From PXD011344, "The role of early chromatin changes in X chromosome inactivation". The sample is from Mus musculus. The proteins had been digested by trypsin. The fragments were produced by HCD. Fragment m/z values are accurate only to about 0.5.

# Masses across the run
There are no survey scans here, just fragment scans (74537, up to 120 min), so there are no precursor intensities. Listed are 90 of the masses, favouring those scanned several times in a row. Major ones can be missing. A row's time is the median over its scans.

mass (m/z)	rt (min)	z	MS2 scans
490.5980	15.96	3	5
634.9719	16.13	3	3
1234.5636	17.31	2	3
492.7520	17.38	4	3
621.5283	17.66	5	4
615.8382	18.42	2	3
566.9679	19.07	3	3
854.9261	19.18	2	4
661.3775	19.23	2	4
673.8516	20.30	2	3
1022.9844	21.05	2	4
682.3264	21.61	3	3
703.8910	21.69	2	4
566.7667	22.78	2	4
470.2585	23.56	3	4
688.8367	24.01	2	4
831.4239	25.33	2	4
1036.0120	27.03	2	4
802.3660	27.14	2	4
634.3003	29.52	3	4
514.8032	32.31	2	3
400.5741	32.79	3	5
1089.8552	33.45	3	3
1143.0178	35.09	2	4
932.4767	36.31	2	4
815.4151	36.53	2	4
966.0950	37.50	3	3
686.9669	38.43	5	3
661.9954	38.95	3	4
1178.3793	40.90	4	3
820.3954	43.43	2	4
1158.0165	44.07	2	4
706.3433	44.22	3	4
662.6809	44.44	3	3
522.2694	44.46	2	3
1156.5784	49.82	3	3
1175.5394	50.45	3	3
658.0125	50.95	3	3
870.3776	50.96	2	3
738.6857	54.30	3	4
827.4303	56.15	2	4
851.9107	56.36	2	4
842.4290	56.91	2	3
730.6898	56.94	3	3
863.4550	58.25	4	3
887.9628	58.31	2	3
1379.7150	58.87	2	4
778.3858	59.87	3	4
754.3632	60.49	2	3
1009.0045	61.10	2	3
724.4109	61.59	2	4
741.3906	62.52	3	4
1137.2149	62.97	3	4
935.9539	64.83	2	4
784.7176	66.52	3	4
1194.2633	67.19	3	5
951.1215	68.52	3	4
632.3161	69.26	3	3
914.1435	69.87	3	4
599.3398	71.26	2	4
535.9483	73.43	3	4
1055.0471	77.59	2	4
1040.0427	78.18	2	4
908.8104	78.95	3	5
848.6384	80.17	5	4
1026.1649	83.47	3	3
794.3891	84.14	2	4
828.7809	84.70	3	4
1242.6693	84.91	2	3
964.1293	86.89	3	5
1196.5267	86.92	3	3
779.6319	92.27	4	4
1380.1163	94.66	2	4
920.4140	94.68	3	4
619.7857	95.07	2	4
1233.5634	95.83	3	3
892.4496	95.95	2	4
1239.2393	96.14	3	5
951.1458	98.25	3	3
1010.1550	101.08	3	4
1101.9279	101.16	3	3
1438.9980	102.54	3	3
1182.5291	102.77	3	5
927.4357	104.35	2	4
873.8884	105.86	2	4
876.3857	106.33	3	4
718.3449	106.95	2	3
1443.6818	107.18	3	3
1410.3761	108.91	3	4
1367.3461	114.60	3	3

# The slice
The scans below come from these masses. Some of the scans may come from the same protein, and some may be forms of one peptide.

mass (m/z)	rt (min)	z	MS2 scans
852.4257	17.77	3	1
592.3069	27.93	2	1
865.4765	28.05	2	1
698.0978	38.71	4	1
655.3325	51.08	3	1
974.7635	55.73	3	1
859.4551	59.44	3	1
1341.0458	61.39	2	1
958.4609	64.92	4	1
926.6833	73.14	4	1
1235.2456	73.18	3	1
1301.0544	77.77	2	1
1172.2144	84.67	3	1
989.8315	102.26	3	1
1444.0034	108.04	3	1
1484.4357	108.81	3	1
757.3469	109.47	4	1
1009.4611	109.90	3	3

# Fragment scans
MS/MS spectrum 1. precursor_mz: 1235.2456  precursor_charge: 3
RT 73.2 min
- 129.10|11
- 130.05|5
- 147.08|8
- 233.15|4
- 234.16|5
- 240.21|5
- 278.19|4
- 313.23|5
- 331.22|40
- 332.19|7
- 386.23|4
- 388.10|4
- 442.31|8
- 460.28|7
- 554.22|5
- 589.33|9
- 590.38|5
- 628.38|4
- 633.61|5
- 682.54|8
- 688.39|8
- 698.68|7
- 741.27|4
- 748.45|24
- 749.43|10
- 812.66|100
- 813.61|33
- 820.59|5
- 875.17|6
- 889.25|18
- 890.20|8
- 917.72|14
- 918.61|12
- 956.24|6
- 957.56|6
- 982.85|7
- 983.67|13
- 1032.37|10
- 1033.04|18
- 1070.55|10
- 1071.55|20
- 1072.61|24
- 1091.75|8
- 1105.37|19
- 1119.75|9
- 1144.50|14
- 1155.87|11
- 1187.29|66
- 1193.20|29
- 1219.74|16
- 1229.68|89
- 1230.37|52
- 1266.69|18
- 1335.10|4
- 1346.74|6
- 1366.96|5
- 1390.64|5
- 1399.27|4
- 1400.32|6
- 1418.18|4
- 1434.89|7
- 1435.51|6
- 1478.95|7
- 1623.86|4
Candidates, best first:
  NGSFWRPPPLNPYLHGMSEEQETEAFVEEPSK as its M+1 isotope 75%
  NGSFWRPPPLNPYLHGMSEEQ[Deamidated]ETEAFVEEPSK 10%
  something unlisted 15%
From: U2 snRNP-associated SURP motif-containing protein (U2surp, Q6NV83)
Assignments (first sequence):
m/z 129.10: y1-H2O
m/z 147.08: y1
m/z 234.16: y2
m/z 313.23: y3-H2O
m/z 331.22: y3
m/z 388.10: b4-H2O
m/z 442.31: y4-H2O
m/z 460.28: y4
m/z 589.33: y5
m/z 682.54: b12++
m/z 688.39: y6
m/z 748.45: b6
m/z 749.43: b6 isotope
m/z 820.59: b14++
m/z 917.72: b16++
m/z 1155.87: b20++
m/z 1219.74: b21++
m/z 1266.69: b11
m/z 1346.74: b12-NH3
m/z 1399.27: b24++
m/z 1434.89: b25++

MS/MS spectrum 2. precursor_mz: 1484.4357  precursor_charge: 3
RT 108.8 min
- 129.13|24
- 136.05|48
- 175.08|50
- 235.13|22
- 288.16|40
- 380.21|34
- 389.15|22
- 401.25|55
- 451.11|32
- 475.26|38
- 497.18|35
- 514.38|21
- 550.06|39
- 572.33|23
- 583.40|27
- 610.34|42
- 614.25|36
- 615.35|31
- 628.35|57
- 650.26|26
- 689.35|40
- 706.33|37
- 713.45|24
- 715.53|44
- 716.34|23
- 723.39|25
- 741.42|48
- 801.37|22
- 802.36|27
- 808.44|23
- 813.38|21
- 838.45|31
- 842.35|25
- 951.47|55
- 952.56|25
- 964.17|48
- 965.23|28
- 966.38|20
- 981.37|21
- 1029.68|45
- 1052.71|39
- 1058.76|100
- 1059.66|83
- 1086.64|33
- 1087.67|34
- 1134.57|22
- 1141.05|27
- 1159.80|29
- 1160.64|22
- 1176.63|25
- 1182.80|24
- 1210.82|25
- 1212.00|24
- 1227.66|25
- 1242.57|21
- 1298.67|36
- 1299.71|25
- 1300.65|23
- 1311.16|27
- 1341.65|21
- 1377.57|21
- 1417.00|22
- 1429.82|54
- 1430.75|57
Candidates, best first:
  ELSQGLLPLPQPYQAQGVLTSQALSQGSEPSSENANDTIILR as its M+1 isotope 90%
Assignments:
m/z 136.05: imm(Y)
m/z 175.08: y1
m/z 288.16: y2
m/z 401.25: y3
m/z 497.18: b5-H2O
m/z 514.38: y4
m/z 610.34: b6-H2O
m/z 628.35: b6
m/z 713.45: y6-NH3 or a7
m/z 715.53: y13++
m/z 723.39: b7-H2O
m/z 741.42: b7
m/z 838.45: b8
m/z 951.47: b9
m/z 952.56: b9 isotope
m/z 1029.68: y9
m/z 1176.63: b11
m/z 1210.82: b23++
m/z 1227.66: y11-H2O
m/z 1311.16: b25++
m/z 1429.82: y13
m/z 1430.75: y13 isotope

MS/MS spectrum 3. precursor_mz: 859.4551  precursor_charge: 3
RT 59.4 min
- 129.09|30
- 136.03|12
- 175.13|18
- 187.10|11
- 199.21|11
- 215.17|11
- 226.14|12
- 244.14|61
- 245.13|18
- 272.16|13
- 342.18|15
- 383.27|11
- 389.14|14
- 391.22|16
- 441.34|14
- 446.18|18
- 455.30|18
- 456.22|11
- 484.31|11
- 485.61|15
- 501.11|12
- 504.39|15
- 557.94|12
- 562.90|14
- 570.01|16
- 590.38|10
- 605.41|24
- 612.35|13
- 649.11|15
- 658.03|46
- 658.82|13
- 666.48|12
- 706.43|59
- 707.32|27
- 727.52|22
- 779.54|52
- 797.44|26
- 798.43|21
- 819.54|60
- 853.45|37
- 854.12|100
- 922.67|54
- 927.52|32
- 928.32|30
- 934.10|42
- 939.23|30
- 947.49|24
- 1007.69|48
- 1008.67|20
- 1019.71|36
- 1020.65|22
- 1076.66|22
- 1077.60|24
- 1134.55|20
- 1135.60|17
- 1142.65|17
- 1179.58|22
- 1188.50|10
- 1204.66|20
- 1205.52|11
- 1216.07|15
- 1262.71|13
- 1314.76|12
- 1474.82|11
Candidates, best first:
  RLTLKDSIGGTGDQDSLLTTLSER 99%
From: Unconventional myosin-XVIIIa (Myo18a, A0A4Y5WWJ7)
Assignments:
m/z 129.09: a1
m/z 175.13: y1
m/z 391.22: y3
m/z 484.31: b4
m/z 504.39: y4
m/z 605.41: y5
m/z 612.35: b5
m/z 649.11: b13-H2O++
m/z 658.03: b13++
m/z 706.43: y6
m/z 707.32: y6 isotope
m/z 727.52: b6
m/z 779.54: b15++
m/z 819.54: y7
m/z 853.45: precursor-H2O+++
m/z 1019.71: y9
m/z 1020.65: y9 isotope
m/z 1134.55: y10
m/z 1135.60: y10 isotope
m/z 1142.65: b11
m/z 1262.71: y11
m/z 1314.76: b13

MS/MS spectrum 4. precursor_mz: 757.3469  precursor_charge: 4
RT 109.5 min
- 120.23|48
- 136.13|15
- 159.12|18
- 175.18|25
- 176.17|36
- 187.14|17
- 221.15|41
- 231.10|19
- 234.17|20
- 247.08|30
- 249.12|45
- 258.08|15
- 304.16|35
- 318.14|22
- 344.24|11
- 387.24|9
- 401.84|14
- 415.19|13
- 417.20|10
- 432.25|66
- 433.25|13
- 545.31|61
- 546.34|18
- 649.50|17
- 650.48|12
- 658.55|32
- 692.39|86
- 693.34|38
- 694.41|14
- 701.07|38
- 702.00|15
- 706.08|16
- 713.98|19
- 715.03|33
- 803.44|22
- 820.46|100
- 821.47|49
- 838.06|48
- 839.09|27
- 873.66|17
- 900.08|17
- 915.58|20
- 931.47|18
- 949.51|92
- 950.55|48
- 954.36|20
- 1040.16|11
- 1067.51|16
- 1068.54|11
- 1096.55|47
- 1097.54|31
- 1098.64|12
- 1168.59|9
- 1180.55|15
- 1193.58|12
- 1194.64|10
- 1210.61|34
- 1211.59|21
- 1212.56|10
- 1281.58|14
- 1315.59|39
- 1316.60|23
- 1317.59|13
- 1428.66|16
Candidates, best first:
  FTLDCTHPVEDGIMDAANFEQFLQER 99%
From: Large ribosomal subunit protein eL22 (Rpl22, P67984)
Assignments:
m/z 120.23: imm(F)
m/z 175.18: y1
m/z 221.15: a2
m/z 231.10: b2-H2O
m/z 249.12: b2
m/z 304.16: y2
m/z 344.24: b3-H2O
m/z 415.19: y3-NH3
m/z 432.25: y3
m/z 433.25: y3 isotope
m/z 545.31: y4
m/z 546.34: y4 isotope
m/z 658.55: b12++
m/z 692.39: y5
m/z 693.34: y5 isotope
m/z 706.08: b13-H2O++
m/z 715.03: b13++
m/z 803.44: y6-NH3
m/z 820.46: y6
m/z 821.47: y6 isotope
m/z 838.06: b15++
m/z 873.66: b16++
m/z 900.08: b17-H2O++
m/z 915.58: b8
m/z 931.47: y7-H2O
m/z 949.51: y7
m/z 950.55: y7 isotope
m/z 1096.55: y8
m/z 1097.54: y8 isotope
m/z 1193.58: y9-NH3
m/z 1194.64: y9-NH3 isotope
m/z 1210.61: y9
m/z 1211.59: y9 isotope
m/z 1281.58: y10
m/z 1315.59: b12
m/z 1316.60: b12 isotope
m/z 1428.66: b13

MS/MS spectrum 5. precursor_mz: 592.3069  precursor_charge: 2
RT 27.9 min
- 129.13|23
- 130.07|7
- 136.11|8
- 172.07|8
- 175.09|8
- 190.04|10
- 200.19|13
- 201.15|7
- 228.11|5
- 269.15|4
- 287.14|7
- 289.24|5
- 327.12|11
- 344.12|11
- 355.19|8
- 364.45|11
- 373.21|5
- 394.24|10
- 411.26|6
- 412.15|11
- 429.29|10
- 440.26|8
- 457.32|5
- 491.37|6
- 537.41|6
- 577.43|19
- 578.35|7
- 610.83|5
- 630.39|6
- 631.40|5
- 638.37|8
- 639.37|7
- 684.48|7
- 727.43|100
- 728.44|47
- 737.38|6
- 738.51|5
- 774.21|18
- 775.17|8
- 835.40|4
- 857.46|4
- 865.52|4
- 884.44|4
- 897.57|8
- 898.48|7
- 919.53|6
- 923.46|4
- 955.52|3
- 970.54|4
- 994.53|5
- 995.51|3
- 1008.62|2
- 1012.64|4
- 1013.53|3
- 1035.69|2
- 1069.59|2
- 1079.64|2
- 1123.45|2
Candidates, best first:
  NGDGLPSAVTPR 99%
From: Nucleoporin NUP188 (Nup188, Q6ZQH8)
Assignments:
m/z 172.07: b2
m/z 175.09: y1
m/z 269.15: b3-H2O
m/z 287.14: b3
m/z 327.12: b4-NH3
m/z 344.12: b4
m/z 355.19: y3-H2O or y7-H2O++
m/z 364.45: y7++
m/z 373.21: y3
m/z 429.29: a5
m/z 440.26: b5-NH3 or y9-H2O++
m/z 457.32: b5
m/z 630.39: y6
m/z 727.43: y7
m/z 728.44: y7 isotope
m/z 884.44: a10
m/z 897.57: y9
m/z 994.53: y10-H2O
m/z 1012.64: y10
m/z 1013.53: y10 isotope
m/z 1069.59: y11

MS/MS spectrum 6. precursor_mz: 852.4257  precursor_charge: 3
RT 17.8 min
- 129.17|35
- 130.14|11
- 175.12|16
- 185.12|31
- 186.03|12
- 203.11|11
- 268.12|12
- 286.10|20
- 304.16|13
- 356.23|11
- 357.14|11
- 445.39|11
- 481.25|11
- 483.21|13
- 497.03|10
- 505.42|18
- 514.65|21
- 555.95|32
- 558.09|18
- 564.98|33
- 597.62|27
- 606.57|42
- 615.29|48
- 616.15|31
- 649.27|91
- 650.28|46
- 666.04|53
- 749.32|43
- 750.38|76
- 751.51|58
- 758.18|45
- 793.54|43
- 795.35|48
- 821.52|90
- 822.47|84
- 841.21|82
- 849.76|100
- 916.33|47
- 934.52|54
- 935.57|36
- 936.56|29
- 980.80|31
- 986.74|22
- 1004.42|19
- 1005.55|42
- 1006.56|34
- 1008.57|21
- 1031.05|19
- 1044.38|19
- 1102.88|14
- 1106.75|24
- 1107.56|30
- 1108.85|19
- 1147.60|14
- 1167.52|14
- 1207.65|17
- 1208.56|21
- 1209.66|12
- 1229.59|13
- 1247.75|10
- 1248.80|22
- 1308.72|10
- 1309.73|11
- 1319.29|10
Candidates, best first:
  AQRPSTTTTTTTTTTALATPAGCSSK 90%
From: Nucleoporin NUP188 (Nup188, Q6ZQH8)
Assignments:
m/z 129.17: y1-H2O
m/z 304.16: y3-NH3
m/z 356.23: b3
m/z 481.25: y5
m/z 649.27: y7
m/z 650.28: y7 isotope
m/z 666.04: b13-H2O++
m/z 750.38: y8
m/z 821.52: y9
m/z 934.52: y10
m/z 935.57: y10 isotope
m/z 1005.55: y11
m/z 1006.56: y11 isotope
m/z 1008.57: y21++
m/z 1207.65: y13
m/z 1229.59: b12-H2O
m/z 1247.75: b12
m/z 1308.72: y14

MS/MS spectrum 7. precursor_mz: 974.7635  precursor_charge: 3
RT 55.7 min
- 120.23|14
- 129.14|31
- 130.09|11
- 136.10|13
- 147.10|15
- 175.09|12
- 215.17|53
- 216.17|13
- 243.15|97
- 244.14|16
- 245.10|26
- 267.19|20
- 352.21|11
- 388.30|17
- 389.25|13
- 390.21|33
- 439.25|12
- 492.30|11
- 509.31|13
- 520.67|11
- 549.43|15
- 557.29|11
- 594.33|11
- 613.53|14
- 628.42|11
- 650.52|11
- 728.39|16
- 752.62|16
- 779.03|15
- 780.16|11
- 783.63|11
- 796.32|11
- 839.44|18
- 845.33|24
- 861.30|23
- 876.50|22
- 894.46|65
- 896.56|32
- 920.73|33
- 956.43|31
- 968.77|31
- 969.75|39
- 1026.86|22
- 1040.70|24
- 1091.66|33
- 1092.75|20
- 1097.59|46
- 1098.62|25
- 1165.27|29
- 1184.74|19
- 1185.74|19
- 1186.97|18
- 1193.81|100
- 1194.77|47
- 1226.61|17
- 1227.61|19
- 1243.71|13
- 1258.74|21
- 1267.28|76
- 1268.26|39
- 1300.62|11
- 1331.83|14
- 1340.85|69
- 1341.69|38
Candidates, best first:
  LEFFGFEDHDETGGDEGGSGSSNYKIK 99%
From: Wings apart-like protein homolog (Wapl, Q65Z40)
Assignments:
m/z 120.23: imm(F)
m/z 129.14: y1-H2O
m/z 136.10: imm(Y)
m/z 147.10: y1
m/z 215.17: a2
m/z 243.15: b2
m/z 388.30: y3
m/z 390.21: b3
m/z 492.30: y9++
m/z 509.31: a4
m/z 549.43: y11++
m/z 594.33: b5
m/z 728.39: y15++
m/z 779.03: y16++
m/z 796.32: y23+++
m/z 839.44: y7
m/z 845.33: y24+++
m/z 894.46: y25+++
m/z 896.56: y8
m/z 968.77: precursor-H2O+++
m/z 969.75: y19++
m/z 1026.86: y20++
m/z 1040.70: y10
m/z 1091.66: y21++
m/z 1097.59: y11
m/z 1098.62: y11 isotope
m/z 1165.27: y22++
m/z 1184.74: y23-H2O++
m/z 1193.81: y23++
m/z 1226.61: y12
m/z 1267.28: y24++
m/z 1340.85: y25++

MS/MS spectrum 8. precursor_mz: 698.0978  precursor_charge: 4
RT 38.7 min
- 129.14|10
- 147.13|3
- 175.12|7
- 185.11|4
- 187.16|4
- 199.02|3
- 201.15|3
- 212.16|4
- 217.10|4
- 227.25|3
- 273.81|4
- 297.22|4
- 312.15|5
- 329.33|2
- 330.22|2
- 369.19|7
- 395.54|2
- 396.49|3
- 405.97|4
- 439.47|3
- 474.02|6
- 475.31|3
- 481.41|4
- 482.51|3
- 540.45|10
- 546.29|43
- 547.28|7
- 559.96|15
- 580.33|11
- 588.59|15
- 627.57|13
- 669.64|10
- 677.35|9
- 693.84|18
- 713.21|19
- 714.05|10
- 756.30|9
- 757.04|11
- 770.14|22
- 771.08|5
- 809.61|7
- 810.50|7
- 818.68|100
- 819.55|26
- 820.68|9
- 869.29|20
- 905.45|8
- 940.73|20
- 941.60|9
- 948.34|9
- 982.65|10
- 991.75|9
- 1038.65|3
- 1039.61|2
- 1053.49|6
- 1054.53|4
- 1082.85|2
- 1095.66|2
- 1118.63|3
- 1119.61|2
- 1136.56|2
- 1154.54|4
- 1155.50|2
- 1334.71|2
Candidates, best first:
  KMNTTTMSSATPNSSIRPVFGGSVYR 99%
From: Protein regulator of cytokinesis 1 (Prc1, Q99K43)
Assignments:
m/z 175.12: y1
m/z 475.31: b4
m/z 546.29: y15+++
m/z 669.64: y12++
m/z 677.35: b6
m/z 693.84: precursor-H2O++++
m/z 713.21: y13++
m/z 756.30: b22+++
m/z 770.14: y14++
m/z 809.61: y15-H2O++
m/z 818.68: y15++
m/z 869.29: y16++
m/z 948.34: y18++
m/z 982.65: y19-H2O++ or b9
m/z 991.75: y19++
m/z 1053.49: b10
m/z 1054.53: b10 isotope
m/z 1136.56: b11-H2O
m/z 1154.54: b11
m/z 1155.50: b11 isotope

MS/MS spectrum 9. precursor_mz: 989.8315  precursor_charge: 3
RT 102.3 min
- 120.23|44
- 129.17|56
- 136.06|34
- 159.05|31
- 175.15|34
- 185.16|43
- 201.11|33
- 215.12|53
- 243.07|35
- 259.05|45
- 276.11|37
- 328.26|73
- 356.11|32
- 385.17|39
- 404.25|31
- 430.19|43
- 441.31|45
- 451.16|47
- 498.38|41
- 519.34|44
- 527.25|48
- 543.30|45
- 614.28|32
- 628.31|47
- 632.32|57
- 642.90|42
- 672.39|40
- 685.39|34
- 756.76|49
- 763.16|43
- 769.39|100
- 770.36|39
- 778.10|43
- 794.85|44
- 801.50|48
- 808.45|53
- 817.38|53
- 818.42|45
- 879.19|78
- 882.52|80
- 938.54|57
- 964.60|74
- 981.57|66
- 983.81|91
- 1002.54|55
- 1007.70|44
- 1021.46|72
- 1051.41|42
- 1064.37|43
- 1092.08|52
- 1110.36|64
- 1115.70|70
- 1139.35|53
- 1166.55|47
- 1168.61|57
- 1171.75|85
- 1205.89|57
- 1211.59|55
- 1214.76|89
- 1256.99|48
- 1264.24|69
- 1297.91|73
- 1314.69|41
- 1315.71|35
Candidates, best first:
  TLLIVSHDQGFLDDVCTDIIHLDTQR 99%
From: ATP-binding cassette sub-family F member 1 (Abcf1, Q6P542)
Assignments:
m/z 175.15: y1
m/z 215.12: b2
m/z 328.26: b3
m/z 404.25: y3
m/z 441.31: b4
m/z 519.34: y4
m/z 632.32: y5
m/z 769.39: y6
m/z 770.36: y6 isotope
m/z 778.10: b14++
m/z 879.19: y15++ or b16++
m/z 882.52: y7
m/z 983.81: precursor-H2O+++
m/z 1168.61: b21++
m/z 1211.59: y10 or b11
m/z 1214.76: y21++
m/z 1264.24: y22++
m/z 1314.69: y11
m/z 1315.71: y11 isotope

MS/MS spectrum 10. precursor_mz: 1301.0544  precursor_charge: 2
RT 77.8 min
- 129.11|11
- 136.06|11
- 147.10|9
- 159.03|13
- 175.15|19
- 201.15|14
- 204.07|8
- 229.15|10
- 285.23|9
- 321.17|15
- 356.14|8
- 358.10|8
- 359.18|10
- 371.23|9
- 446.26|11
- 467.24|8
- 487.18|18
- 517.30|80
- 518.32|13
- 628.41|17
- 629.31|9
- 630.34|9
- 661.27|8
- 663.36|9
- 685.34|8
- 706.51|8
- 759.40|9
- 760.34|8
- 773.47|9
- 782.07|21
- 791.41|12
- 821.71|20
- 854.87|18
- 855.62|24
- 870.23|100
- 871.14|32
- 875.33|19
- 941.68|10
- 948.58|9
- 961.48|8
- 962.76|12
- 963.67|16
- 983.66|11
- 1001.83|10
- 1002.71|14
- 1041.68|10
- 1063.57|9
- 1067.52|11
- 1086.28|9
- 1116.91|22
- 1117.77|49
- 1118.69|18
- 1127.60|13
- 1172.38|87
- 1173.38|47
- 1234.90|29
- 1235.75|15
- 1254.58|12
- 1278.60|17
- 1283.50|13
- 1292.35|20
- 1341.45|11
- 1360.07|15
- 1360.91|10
Candidates, best first:
  VEEEDTGDPFGFDSDDESLPVSSK 90%
From: Wings apart-like protein homolog (Wapl, Q65Z40)
Assignments:
m/z 129.11: y1-H2O
m/z 147.10: y1
m/z 201.15: a2
m/z 229.15: b2
m/z 321.17: y3
m/z 358.10: b3
m/z 487.18: b4
m/z 517.30: y5
m/z 518.32: y5 isotope
m/z 630.34: y6
m/z 685.34: b6-H2O
m/z 760.34: b7
m/z 875.33: b8
m/z 961.48: y9
m/z 1278.60: y12

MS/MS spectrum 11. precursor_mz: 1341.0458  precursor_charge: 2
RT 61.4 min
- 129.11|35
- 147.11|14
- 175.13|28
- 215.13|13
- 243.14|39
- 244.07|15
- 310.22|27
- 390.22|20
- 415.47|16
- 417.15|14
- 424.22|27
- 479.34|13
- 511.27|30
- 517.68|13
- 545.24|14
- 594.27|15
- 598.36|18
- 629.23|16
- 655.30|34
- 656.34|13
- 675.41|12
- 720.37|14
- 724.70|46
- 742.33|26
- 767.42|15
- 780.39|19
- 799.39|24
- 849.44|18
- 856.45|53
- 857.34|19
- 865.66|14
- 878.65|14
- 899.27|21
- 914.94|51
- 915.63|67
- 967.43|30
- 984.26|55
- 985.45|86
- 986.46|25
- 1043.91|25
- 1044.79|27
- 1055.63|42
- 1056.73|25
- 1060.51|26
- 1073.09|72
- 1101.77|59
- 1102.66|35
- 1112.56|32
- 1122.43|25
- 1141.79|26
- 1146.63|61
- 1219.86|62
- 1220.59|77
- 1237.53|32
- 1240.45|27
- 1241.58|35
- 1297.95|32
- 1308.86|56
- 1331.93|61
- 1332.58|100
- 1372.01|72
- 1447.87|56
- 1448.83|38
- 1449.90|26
Compared with scan 7, the neutral mass is about 241.19 Da lighter. Shared peaks include that scan's b2, b3, b5 and y1. Moved by the same mass, divided by the ion's charge: that scan's y7 to 598.36 (y5 here), y8 to 655.30 (y6 here), y10 to 799.39 (y8 here), y11 to 856.45 (y9 here), y23++ to 1073.09 (y21++ here).
Candidates, best first:
  LEFFGFEDHDETGGDEGGSGSSNYK 99%
From: Wings apart-like protein homolog (Wapl, Q65Z40)
Assignments:
m/z 129.11: y1-H2O
m/z 147.11: y1
m/z 215.13: a2
m/z 243.14: b2
m/z 310.22: y2
m/z 390.22: b3
m/z 424.22: y3
m/z 511.27: y4
m/z 594.27: b5
m/z 598.36: y5
m/z 655.30: y6
m/z 656.34: y6 isotope
m/z 742.33: y7
m/z 780.39: y16++
m/z 799.39: y8
m/z 856.45: y9
m/z 857.34: y9 isotope
m/z 967.43: b8-H2O or y10-H2O
m/z 985.45: y10 or b8
m/z 1073.09: y21++
m/z 1122.43: b9
m/z 1146.63: y22++
m/z 1219.86: y23++
m/z 1237.53: b10
m/z 1331.93: precursor-H2O++

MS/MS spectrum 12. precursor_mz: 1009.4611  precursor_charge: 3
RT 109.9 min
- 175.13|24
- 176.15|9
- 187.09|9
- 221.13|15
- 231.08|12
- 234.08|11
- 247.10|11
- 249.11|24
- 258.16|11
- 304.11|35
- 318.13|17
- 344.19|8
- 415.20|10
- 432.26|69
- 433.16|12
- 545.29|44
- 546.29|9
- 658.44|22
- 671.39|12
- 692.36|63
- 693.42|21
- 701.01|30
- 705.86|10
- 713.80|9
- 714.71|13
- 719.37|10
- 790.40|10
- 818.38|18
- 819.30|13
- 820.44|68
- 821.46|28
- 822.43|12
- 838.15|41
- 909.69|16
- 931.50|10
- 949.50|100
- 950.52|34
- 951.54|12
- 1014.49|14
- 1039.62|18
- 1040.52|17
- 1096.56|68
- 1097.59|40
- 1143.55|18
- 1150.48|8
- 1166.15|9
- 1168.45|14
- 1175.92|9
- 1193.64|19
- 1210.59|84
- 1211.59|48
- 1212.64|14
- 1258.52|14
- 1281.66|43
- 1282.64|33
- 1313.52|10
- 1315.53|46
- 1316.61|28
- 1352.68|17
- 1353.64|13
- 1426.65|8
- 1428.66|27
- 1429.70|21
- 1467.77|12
Same neutral mass as scan 4, in a different charge state and at about the same time. Shared peaks include that scan's y3, y4, y5, y6, y7, y8, y9 and y10.
Candidates, best first:
  FTLDCTHPVEDGIMDAANFEQFLQER 99%
From: Large ribosomal subunit protein eL22 (Rpl22, P67984)
Assignments:
m/z 175.13: y1
m/z 221.13: a2
m/z 231.08: b2-H2O
m/z 249.11: b2
m/z 304.11: y2
m/z 344.19: b3-H2O
m/z 415.20: y3-NH3
m/z 432.26: y3
m/z 433.16: y3 isotope
m/z 545.29: y4
m/z 546.29: y4 isotope
m/z 658.44: b12++
m/z 692.36: y5
m/z 693.42: y5 isotope
m/z 705.86: b13-H2O++
m/z 714.71: b13++
m/z 790.40: a7
m/z 818.38: b7
m/z 820.44: y6
m/z 821.46: y6 isotope
m/z 838.15: b15++
m/z 931.50: y7-H2O
m/z 949.50: y7
m/z 950.52: y7 isotope
m/z 1014.49: b9
m/z 1039.62: b19++
m/z 1096.56: y8
m/z 1097.59: y8 isotope
m/z 1143.55: b10
m/z 1168.45: b21++
m/z 1193.64: y9-NH3
m/z 1210.59: y9
m/z 1211.59: y9 isotope
m/z 1258.52: b11
m/z 1281.66: y10
m/z 1282.64: y10 isotope
m/z 1315.53: b12
m/z 1316.61: b12 isotope
m/z 1352.68: y11
m/z 1353.64: y11 isotope
m/z 1426.65: b25++
m/z 1428.66: b13
m/z 1429.70: b13 isotope
m/z 1467.77: y12

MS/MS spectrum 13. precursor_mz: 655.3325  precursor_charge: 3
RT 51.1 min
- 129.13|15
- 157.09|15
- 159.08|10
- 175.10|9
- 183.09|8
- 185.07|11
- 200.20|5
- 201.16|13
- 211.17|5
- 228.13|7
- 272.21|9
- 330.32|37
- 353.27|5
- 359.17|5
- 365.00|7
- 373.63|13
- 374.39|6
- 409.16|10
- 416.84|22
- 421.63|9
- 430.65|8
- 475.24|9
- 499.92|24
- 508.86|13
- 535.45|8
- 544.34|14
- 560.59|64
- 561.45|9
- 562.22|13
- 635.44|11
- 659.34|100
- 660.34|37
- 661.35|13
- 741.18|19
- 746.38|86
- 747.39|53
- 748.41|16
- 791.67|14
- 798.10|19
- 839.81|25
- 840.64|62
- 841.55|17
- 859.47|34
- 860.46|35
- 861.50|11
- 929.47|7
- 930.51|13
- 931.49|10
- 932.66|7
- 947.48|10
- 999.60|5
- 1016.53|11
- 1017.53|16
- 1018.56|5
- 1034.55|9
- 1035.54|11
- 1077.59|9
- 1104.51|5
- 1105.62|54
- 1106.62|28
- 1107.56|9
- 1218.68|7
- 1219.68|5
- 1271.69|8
Candidates, best first:
  STSRLDSLSSAISPSWNR 99%
From: Unconventional myosin-XVIIIa (Myo18a, A0A4Y5WWJ7)
Assignments:
m/z 157.09: y1-H2O
m/z 159.08: imm(W)
m/z 175.10: y1
m/z 272.21: y2-NH3
m/z 330.32: y5++
m/z 430.65: b8++ or y7++
m/z 475.24: y3
m/z 508.86: b10-H2O++
m/z 562.22: y4
m/z 659.34: y5
m/z 746.38: y6
m/z 859.47: y7
m/z 860.46: b8
m/z 861.50: b8 isotope
m/z 929.47: b9-H2O
m/z 930.51: y8
m/z 947.48: b9
m/z 999.60: y9-H2O
m/z 1016.53: b10-H2O
m/z 1017.53: y9
m/z 1018.56: y9 isotope
m/z 1034.55: b10
m/z 1104.51: y10
m/z 1105.62: b11
m/z 1106.62: b11 isotope
m/z 1218.68: b12
m/z 1219.68: b12 isotope

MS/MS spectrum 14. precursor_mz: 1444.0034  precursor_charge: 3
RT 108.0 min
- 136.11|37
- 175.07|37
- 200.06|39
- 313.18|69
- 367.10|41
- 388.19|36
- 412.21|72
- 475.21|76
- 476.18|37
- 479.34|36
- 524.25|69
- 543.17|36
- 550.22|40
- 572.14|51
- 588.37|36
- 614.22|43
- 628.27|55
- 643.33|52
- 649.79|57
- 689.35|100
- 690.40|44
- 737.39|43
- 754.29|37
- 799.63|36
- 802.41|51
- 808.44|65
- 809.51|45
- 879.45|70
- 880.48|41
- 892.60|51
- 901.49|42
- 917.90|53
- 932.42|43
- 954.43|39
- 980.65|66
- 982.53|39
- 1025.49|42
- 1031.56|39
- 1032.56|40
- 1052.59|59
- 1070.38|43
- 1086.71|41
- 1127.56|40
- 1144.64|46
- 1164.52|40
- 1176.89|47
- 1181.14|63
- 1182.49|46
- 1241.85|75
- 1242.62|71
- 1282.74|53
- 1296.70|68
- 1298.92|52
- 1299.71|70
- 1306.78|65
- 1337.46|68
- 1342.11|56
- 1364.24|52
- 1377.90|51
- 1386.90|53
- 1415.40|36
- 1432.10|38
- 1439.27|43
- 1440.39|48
Candidates, best first: unknown

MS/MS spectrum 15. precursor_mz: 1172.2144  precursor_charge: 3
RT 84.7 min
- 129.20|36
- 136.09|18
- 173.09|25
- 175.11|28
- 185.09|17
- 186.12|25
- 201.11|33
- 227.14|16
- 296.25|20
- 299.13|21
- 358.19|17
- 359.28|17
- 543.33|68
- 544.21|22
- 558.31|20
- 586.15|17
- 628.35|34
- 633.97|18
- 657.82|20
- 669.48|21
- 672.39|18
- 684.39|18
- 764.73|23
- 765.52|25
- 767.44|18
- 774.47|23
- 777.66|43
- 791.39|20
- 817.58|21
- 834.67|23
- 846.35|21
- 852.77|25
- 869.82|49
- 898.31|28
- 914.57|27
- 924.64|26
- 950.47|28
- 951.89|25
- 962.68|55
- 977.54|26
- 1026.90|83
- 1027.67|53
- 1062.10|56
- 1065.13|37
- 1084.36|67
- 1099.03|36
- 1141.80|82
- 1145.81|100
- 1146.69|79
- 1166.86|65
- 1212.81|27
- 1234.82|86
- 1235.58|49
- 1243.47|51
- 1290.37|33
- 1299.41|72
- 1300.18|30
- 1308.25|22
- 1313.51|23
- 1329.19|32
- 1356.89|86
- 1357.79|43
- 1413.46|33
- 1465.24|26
Candidates, best first:
  LSLGQSCLDEWDDGASVALSEAHSQ[Deamidated]FSHPSLAR 60%
  LSLGQSCLDEWDDGASVALSEAHSQFSHPSLAR as its M+1 isotope 15%
  something unlisted 25%
From: Unconventional myosin-XVIIIa (Myo18a, A0A4Y5WWJ7), if the peptide is right
Assignments (first sequence):
m/z 173.09: a2
m/z 175.11: y1
m/z 201.11: b2
m/z 296.25: b3-H2O
m/z 359.28: y3
m/z 543.33: y5
m/z 544.21: y5 isotope
m/z 558.31: a6
m/z 586.15: b6
m/z 672.39: b7-NH3
m/z 767.44: y7
m/z 774.47: a8
m/z 834.67: y15++
m/z 869.82: y16++
m/z 914.57: y8
m/z 924.64: b18++
m/z 1026.90: y20++
m/z 1084.36: y21++
m/z 1141.80: y22++
m/z 1234.82: y23++
m/z 1299.41: y24++
m/z 1356.89: y25++
m/z 1413.46: y26++
m/z 1465.24: y27++

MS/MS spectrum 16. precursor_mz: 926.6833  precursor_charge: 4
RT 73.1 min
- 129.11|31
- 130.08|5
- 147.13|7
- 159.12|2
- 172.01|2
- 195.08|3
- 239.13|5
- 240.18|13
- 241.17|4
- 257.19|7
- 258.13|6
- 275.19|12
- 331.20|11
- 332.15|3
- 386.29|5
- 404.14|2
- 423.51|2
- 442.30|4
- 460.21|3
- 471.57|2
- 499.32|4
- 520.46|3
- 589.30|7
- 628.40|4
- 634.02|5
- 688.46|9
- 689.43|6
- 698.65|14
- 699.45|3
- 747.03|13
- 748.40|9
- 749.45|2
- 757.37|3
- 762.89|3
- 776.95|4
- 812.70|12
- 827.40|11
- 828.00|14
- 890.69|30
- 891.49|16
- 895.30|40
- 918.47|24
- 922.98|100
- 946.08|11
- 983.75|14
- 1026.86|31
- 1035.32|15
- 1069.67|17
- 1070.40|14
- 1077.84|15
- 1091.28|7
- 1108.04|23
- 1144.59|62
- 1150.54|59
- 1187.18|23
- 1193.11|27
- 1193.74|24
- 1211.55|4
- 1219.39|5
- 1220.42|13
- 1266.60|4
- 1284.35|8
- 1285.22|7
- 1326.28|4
Candidates, best first:
  NGSFWRPPPLNPYLHGMSEEQ[Deamidated]ETEAFVEEPSK 30%
  NGSFWRPPPLNPYLHGMSEEQETEAFVEEPSK as its M+1 isotope 25%
  NGSFWRPPPLN[Deamidated]PYLHGMSEEQETEAFVEEPSK 15%
  something unlisted 30%
From: U2 snRNP-associated SURP motif-containing protein (U2surp, Q6NV83), if the peptide is right
Assignments (first sequence):
m/z 129.11: y1-H2O
m/z 147.13: y1
m/z 159.12: imm(W)
m/z 172.01: b2
m/z 331.20: y3
m/z 442.30: y4-H2O
m/z 460.21: y4
m/z 520.46: b9++
m/z 589.30: y5
m/z 688.46: y6
m/z 748.40: b6
m/z 749.45: b6 isotope
m/z 827.40: b7-H2O
m/z 890.69: b23+++
m/z 1026.86: b18++
m/z 1035.32: y9
m/z 1091.28: b19++
m/z 1219.39: y21++
m/z 1220.42: b21++
m/z 1266.60: b11
m/z 1326.28: b23-H2O++

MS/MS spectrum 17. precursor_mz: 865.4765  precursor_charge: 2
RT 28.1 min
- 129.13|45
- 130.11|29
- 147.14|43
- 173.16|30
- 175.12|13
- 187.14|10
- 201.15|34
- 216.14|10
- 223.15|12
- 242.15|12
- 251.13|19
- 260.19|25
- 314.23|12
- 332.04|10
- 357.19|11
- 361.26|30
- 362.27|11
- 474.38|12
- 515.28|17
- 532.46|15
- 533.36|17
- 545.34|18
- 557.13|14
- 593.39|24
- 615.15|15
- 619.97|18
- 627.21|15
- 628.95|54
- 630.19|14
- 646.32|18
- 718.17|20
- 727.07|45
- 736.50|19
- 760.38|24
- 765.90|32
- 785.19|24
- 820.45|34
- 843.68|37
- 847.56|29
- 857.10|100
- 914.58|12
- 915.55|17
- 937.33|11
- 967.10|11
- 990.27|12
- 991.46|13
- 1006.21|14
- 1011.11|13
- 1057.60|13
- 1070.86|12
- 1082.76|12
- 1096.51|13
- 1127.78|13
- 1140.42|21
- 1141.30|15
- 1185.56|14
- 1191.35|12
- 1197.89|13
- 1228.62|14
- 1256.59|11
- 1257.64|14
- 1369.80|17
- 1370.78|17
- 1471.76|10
Candidates, best first:
  TVLQDERQSQALTLK 98%
From: Nucleoporin NUP188 (Nup188, Q6ZQH8)
Assignments:
m/z 129.13: y1-H2O
m/z 147.14: y1
m/z 173.16: a2
m/z 201.15: b2
m/z 242.15: y2-H2O
m/z 260.19: y2
m/z 314.23: b3
m/z 361.26: y3
m/z 474.38: y4
m/z 545.34: y5
m/z 593.39: b10++
m/z 628.95: b11++
m/z 760.38: y7
m/z 765.90: y13++
m/z 1057.60: b9
m/z 1185.56: b10
m/z 1228.62: a11
m/z 1256.59: b11
m/z 1369.80: b12
m/z 1370.78: b12 isotope

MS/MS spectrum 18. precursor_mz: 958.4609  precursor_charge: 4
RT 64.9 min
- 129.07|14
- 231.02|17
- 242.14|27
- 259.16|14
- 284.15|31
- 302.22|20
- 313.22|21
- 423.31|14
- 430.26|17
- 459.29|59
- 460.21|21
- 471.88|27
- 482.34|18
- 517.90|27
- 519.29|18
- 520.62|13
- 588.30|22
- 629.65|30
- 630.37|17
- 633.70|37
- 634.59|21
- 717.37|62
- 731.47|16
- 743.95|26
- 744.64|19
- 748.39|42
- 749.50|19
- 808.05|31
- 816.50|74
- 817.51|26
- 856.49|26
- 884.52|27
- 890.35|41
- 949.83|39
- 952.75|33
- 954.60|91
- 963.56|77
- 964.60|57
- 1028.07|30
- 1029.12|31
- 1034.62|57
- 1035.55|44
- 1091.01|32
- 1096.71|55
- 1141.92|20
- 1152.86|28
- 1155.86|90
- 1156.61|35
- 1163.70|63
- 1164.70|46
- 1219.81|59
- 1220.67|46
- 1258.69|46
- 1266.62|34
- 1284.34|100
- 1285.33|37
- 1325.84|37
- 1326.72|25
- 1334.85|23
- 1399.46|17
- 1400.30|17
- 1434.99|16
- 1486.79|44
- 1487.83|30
Candidates, best first:
  NGSFWRPPPLNPYLHGMSEEQETEAFVEEPSKK 99%
From: U2 snRNP-associated SURP motif-containing protein (U2surp, Q6NV83)
Assignments:
m/z 242.14: b3-NH3
m/z 259.16: b3
m/z 423.31: b7++
m/z 459.29: y4
m/z 460.21: y4 isotope
m/z 471.88: b8++
m/z 482.34: y8++
m/z 517.90: y9++
m/z 520.62: b9++
m/z 588.30: y5
m/z 717.37: y6
m/z 731.47: y19+++ or b6-NH3
m/z 748.39: b6
m/z 749.50: b6 isotope
m/z 816.50: y7
m/z 817.51: y7 isotope
m/z 890.35: b23+++ or y15++
m/z 963.56: y8
m/z 964.60: y8 isotope
m/z 1028.07: y18++
m/z 1034.62: y9
m/z 1035.55: y9 isotope
m/z 1091.01: b19++
m/z 1096.71: y19++
m/z 1155.86: b20++
m/z 1163.70: y10
m/z 1164.70: y10 isotope
m/z 1219.81: b21++
m/z 1266.62: b11
m/z 1284.34: b22++
m/z 1325.84: b23-H2O++
m/z 1334.85: b23++
m/z 1399.46: b24++
m/z 1434.99: b25++

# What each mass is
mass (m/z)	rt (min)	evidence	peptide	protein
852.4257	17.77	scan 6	AQRPSTTTTTTTTTTALATPAGCSSK	Nup188
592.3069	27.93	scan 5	NGDGLPSAVTPR	Nup188
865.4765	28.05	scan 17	TVLQDERQSQALTLK	Nup188
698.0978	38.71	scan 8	KMNTTTMSSATPNSSIRPVFGGSVYR	Prc1
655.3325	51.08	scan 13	STSRLDSLSSAISPSWNR	Myo18a
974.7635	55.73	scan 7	LEFFGFEDHDETGGDEGGSGSSNYKIK	Wapl
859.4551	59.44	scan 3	RLTLKDSIGGTGDQDSLLTTLSER	Myo18a
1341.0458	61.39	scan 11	LEFFGFEDHDETGGDEGGSGSSNYK	Wapl
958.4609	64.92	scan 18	NGSFWRPPPLNPYLHGMSEEQETEAFVEEPSKK	U2surp
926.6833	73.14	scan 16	NGSFWRPPPLNPYLHGMSEEQ[Deamidated]ETEAFVEEPSK (only a guess)	U2surp, if the peptide is right
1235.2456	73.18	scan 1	NGSFWRPPPLNPYLHGMSEEQETEAFVEEPSK as its M+1 isotope (modification uncertain)	U2surp
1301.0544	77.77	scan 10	VEEEDTGDPFGFDSDDESLPVSSK	Wapl
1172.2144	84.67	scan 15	LSLGQSCLDEWDDGASVALSEAHSQ[Deamidated]FSHPSLAR (uncertain)	Myo18a, if the peptide is right
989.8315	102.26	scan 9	TLLIVSHDQGFLDDVCTDIIHLDTQR	Abcf1
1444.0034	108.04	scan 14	no label	-
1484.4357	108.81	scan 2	ELSQGLLPLPQPYQAQGVLTSQALSQGSEPSSENANDTIILR as its M+1 isotope	-
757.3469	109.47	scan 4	FTLDCTHPVEDGIMDAANFEQFLQER	Rpl22
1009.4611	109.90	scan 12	FTLDCTHPVEDGIMDAANFEQFLQER	Rpl22

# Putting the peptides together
- Scans 1 and 18: 2 peptides of U2 snRNP-associated SURP motif-containing protein (U2surp, Q6NV83). These scans cover residues 499-531 of its 1029 residues. Scan 16 may belong here too.
- Scans 3 and 13: 2 peptides of Unconventional myosin-XVIIIa (Myo18a, A0A4Y5WWJ7). These scans cover residues 2003-2026 and 2125-2142 of its 2409 residues. Scan 15 may belong here too.
- Scans 5, 6 and 17: 3 peptides of Nucleoporin NUP188 (Nup188, Q6ZQH8). These scans cover residues 110-124 and 1506-1543 of its 1759 residues.
- Scans 7, 10 and 11: 3 peptides of Wings apart-like protein homolog (Wapl, Q65Z40). These scans cover residues 64-87 and 434-460 of its 1200 residues.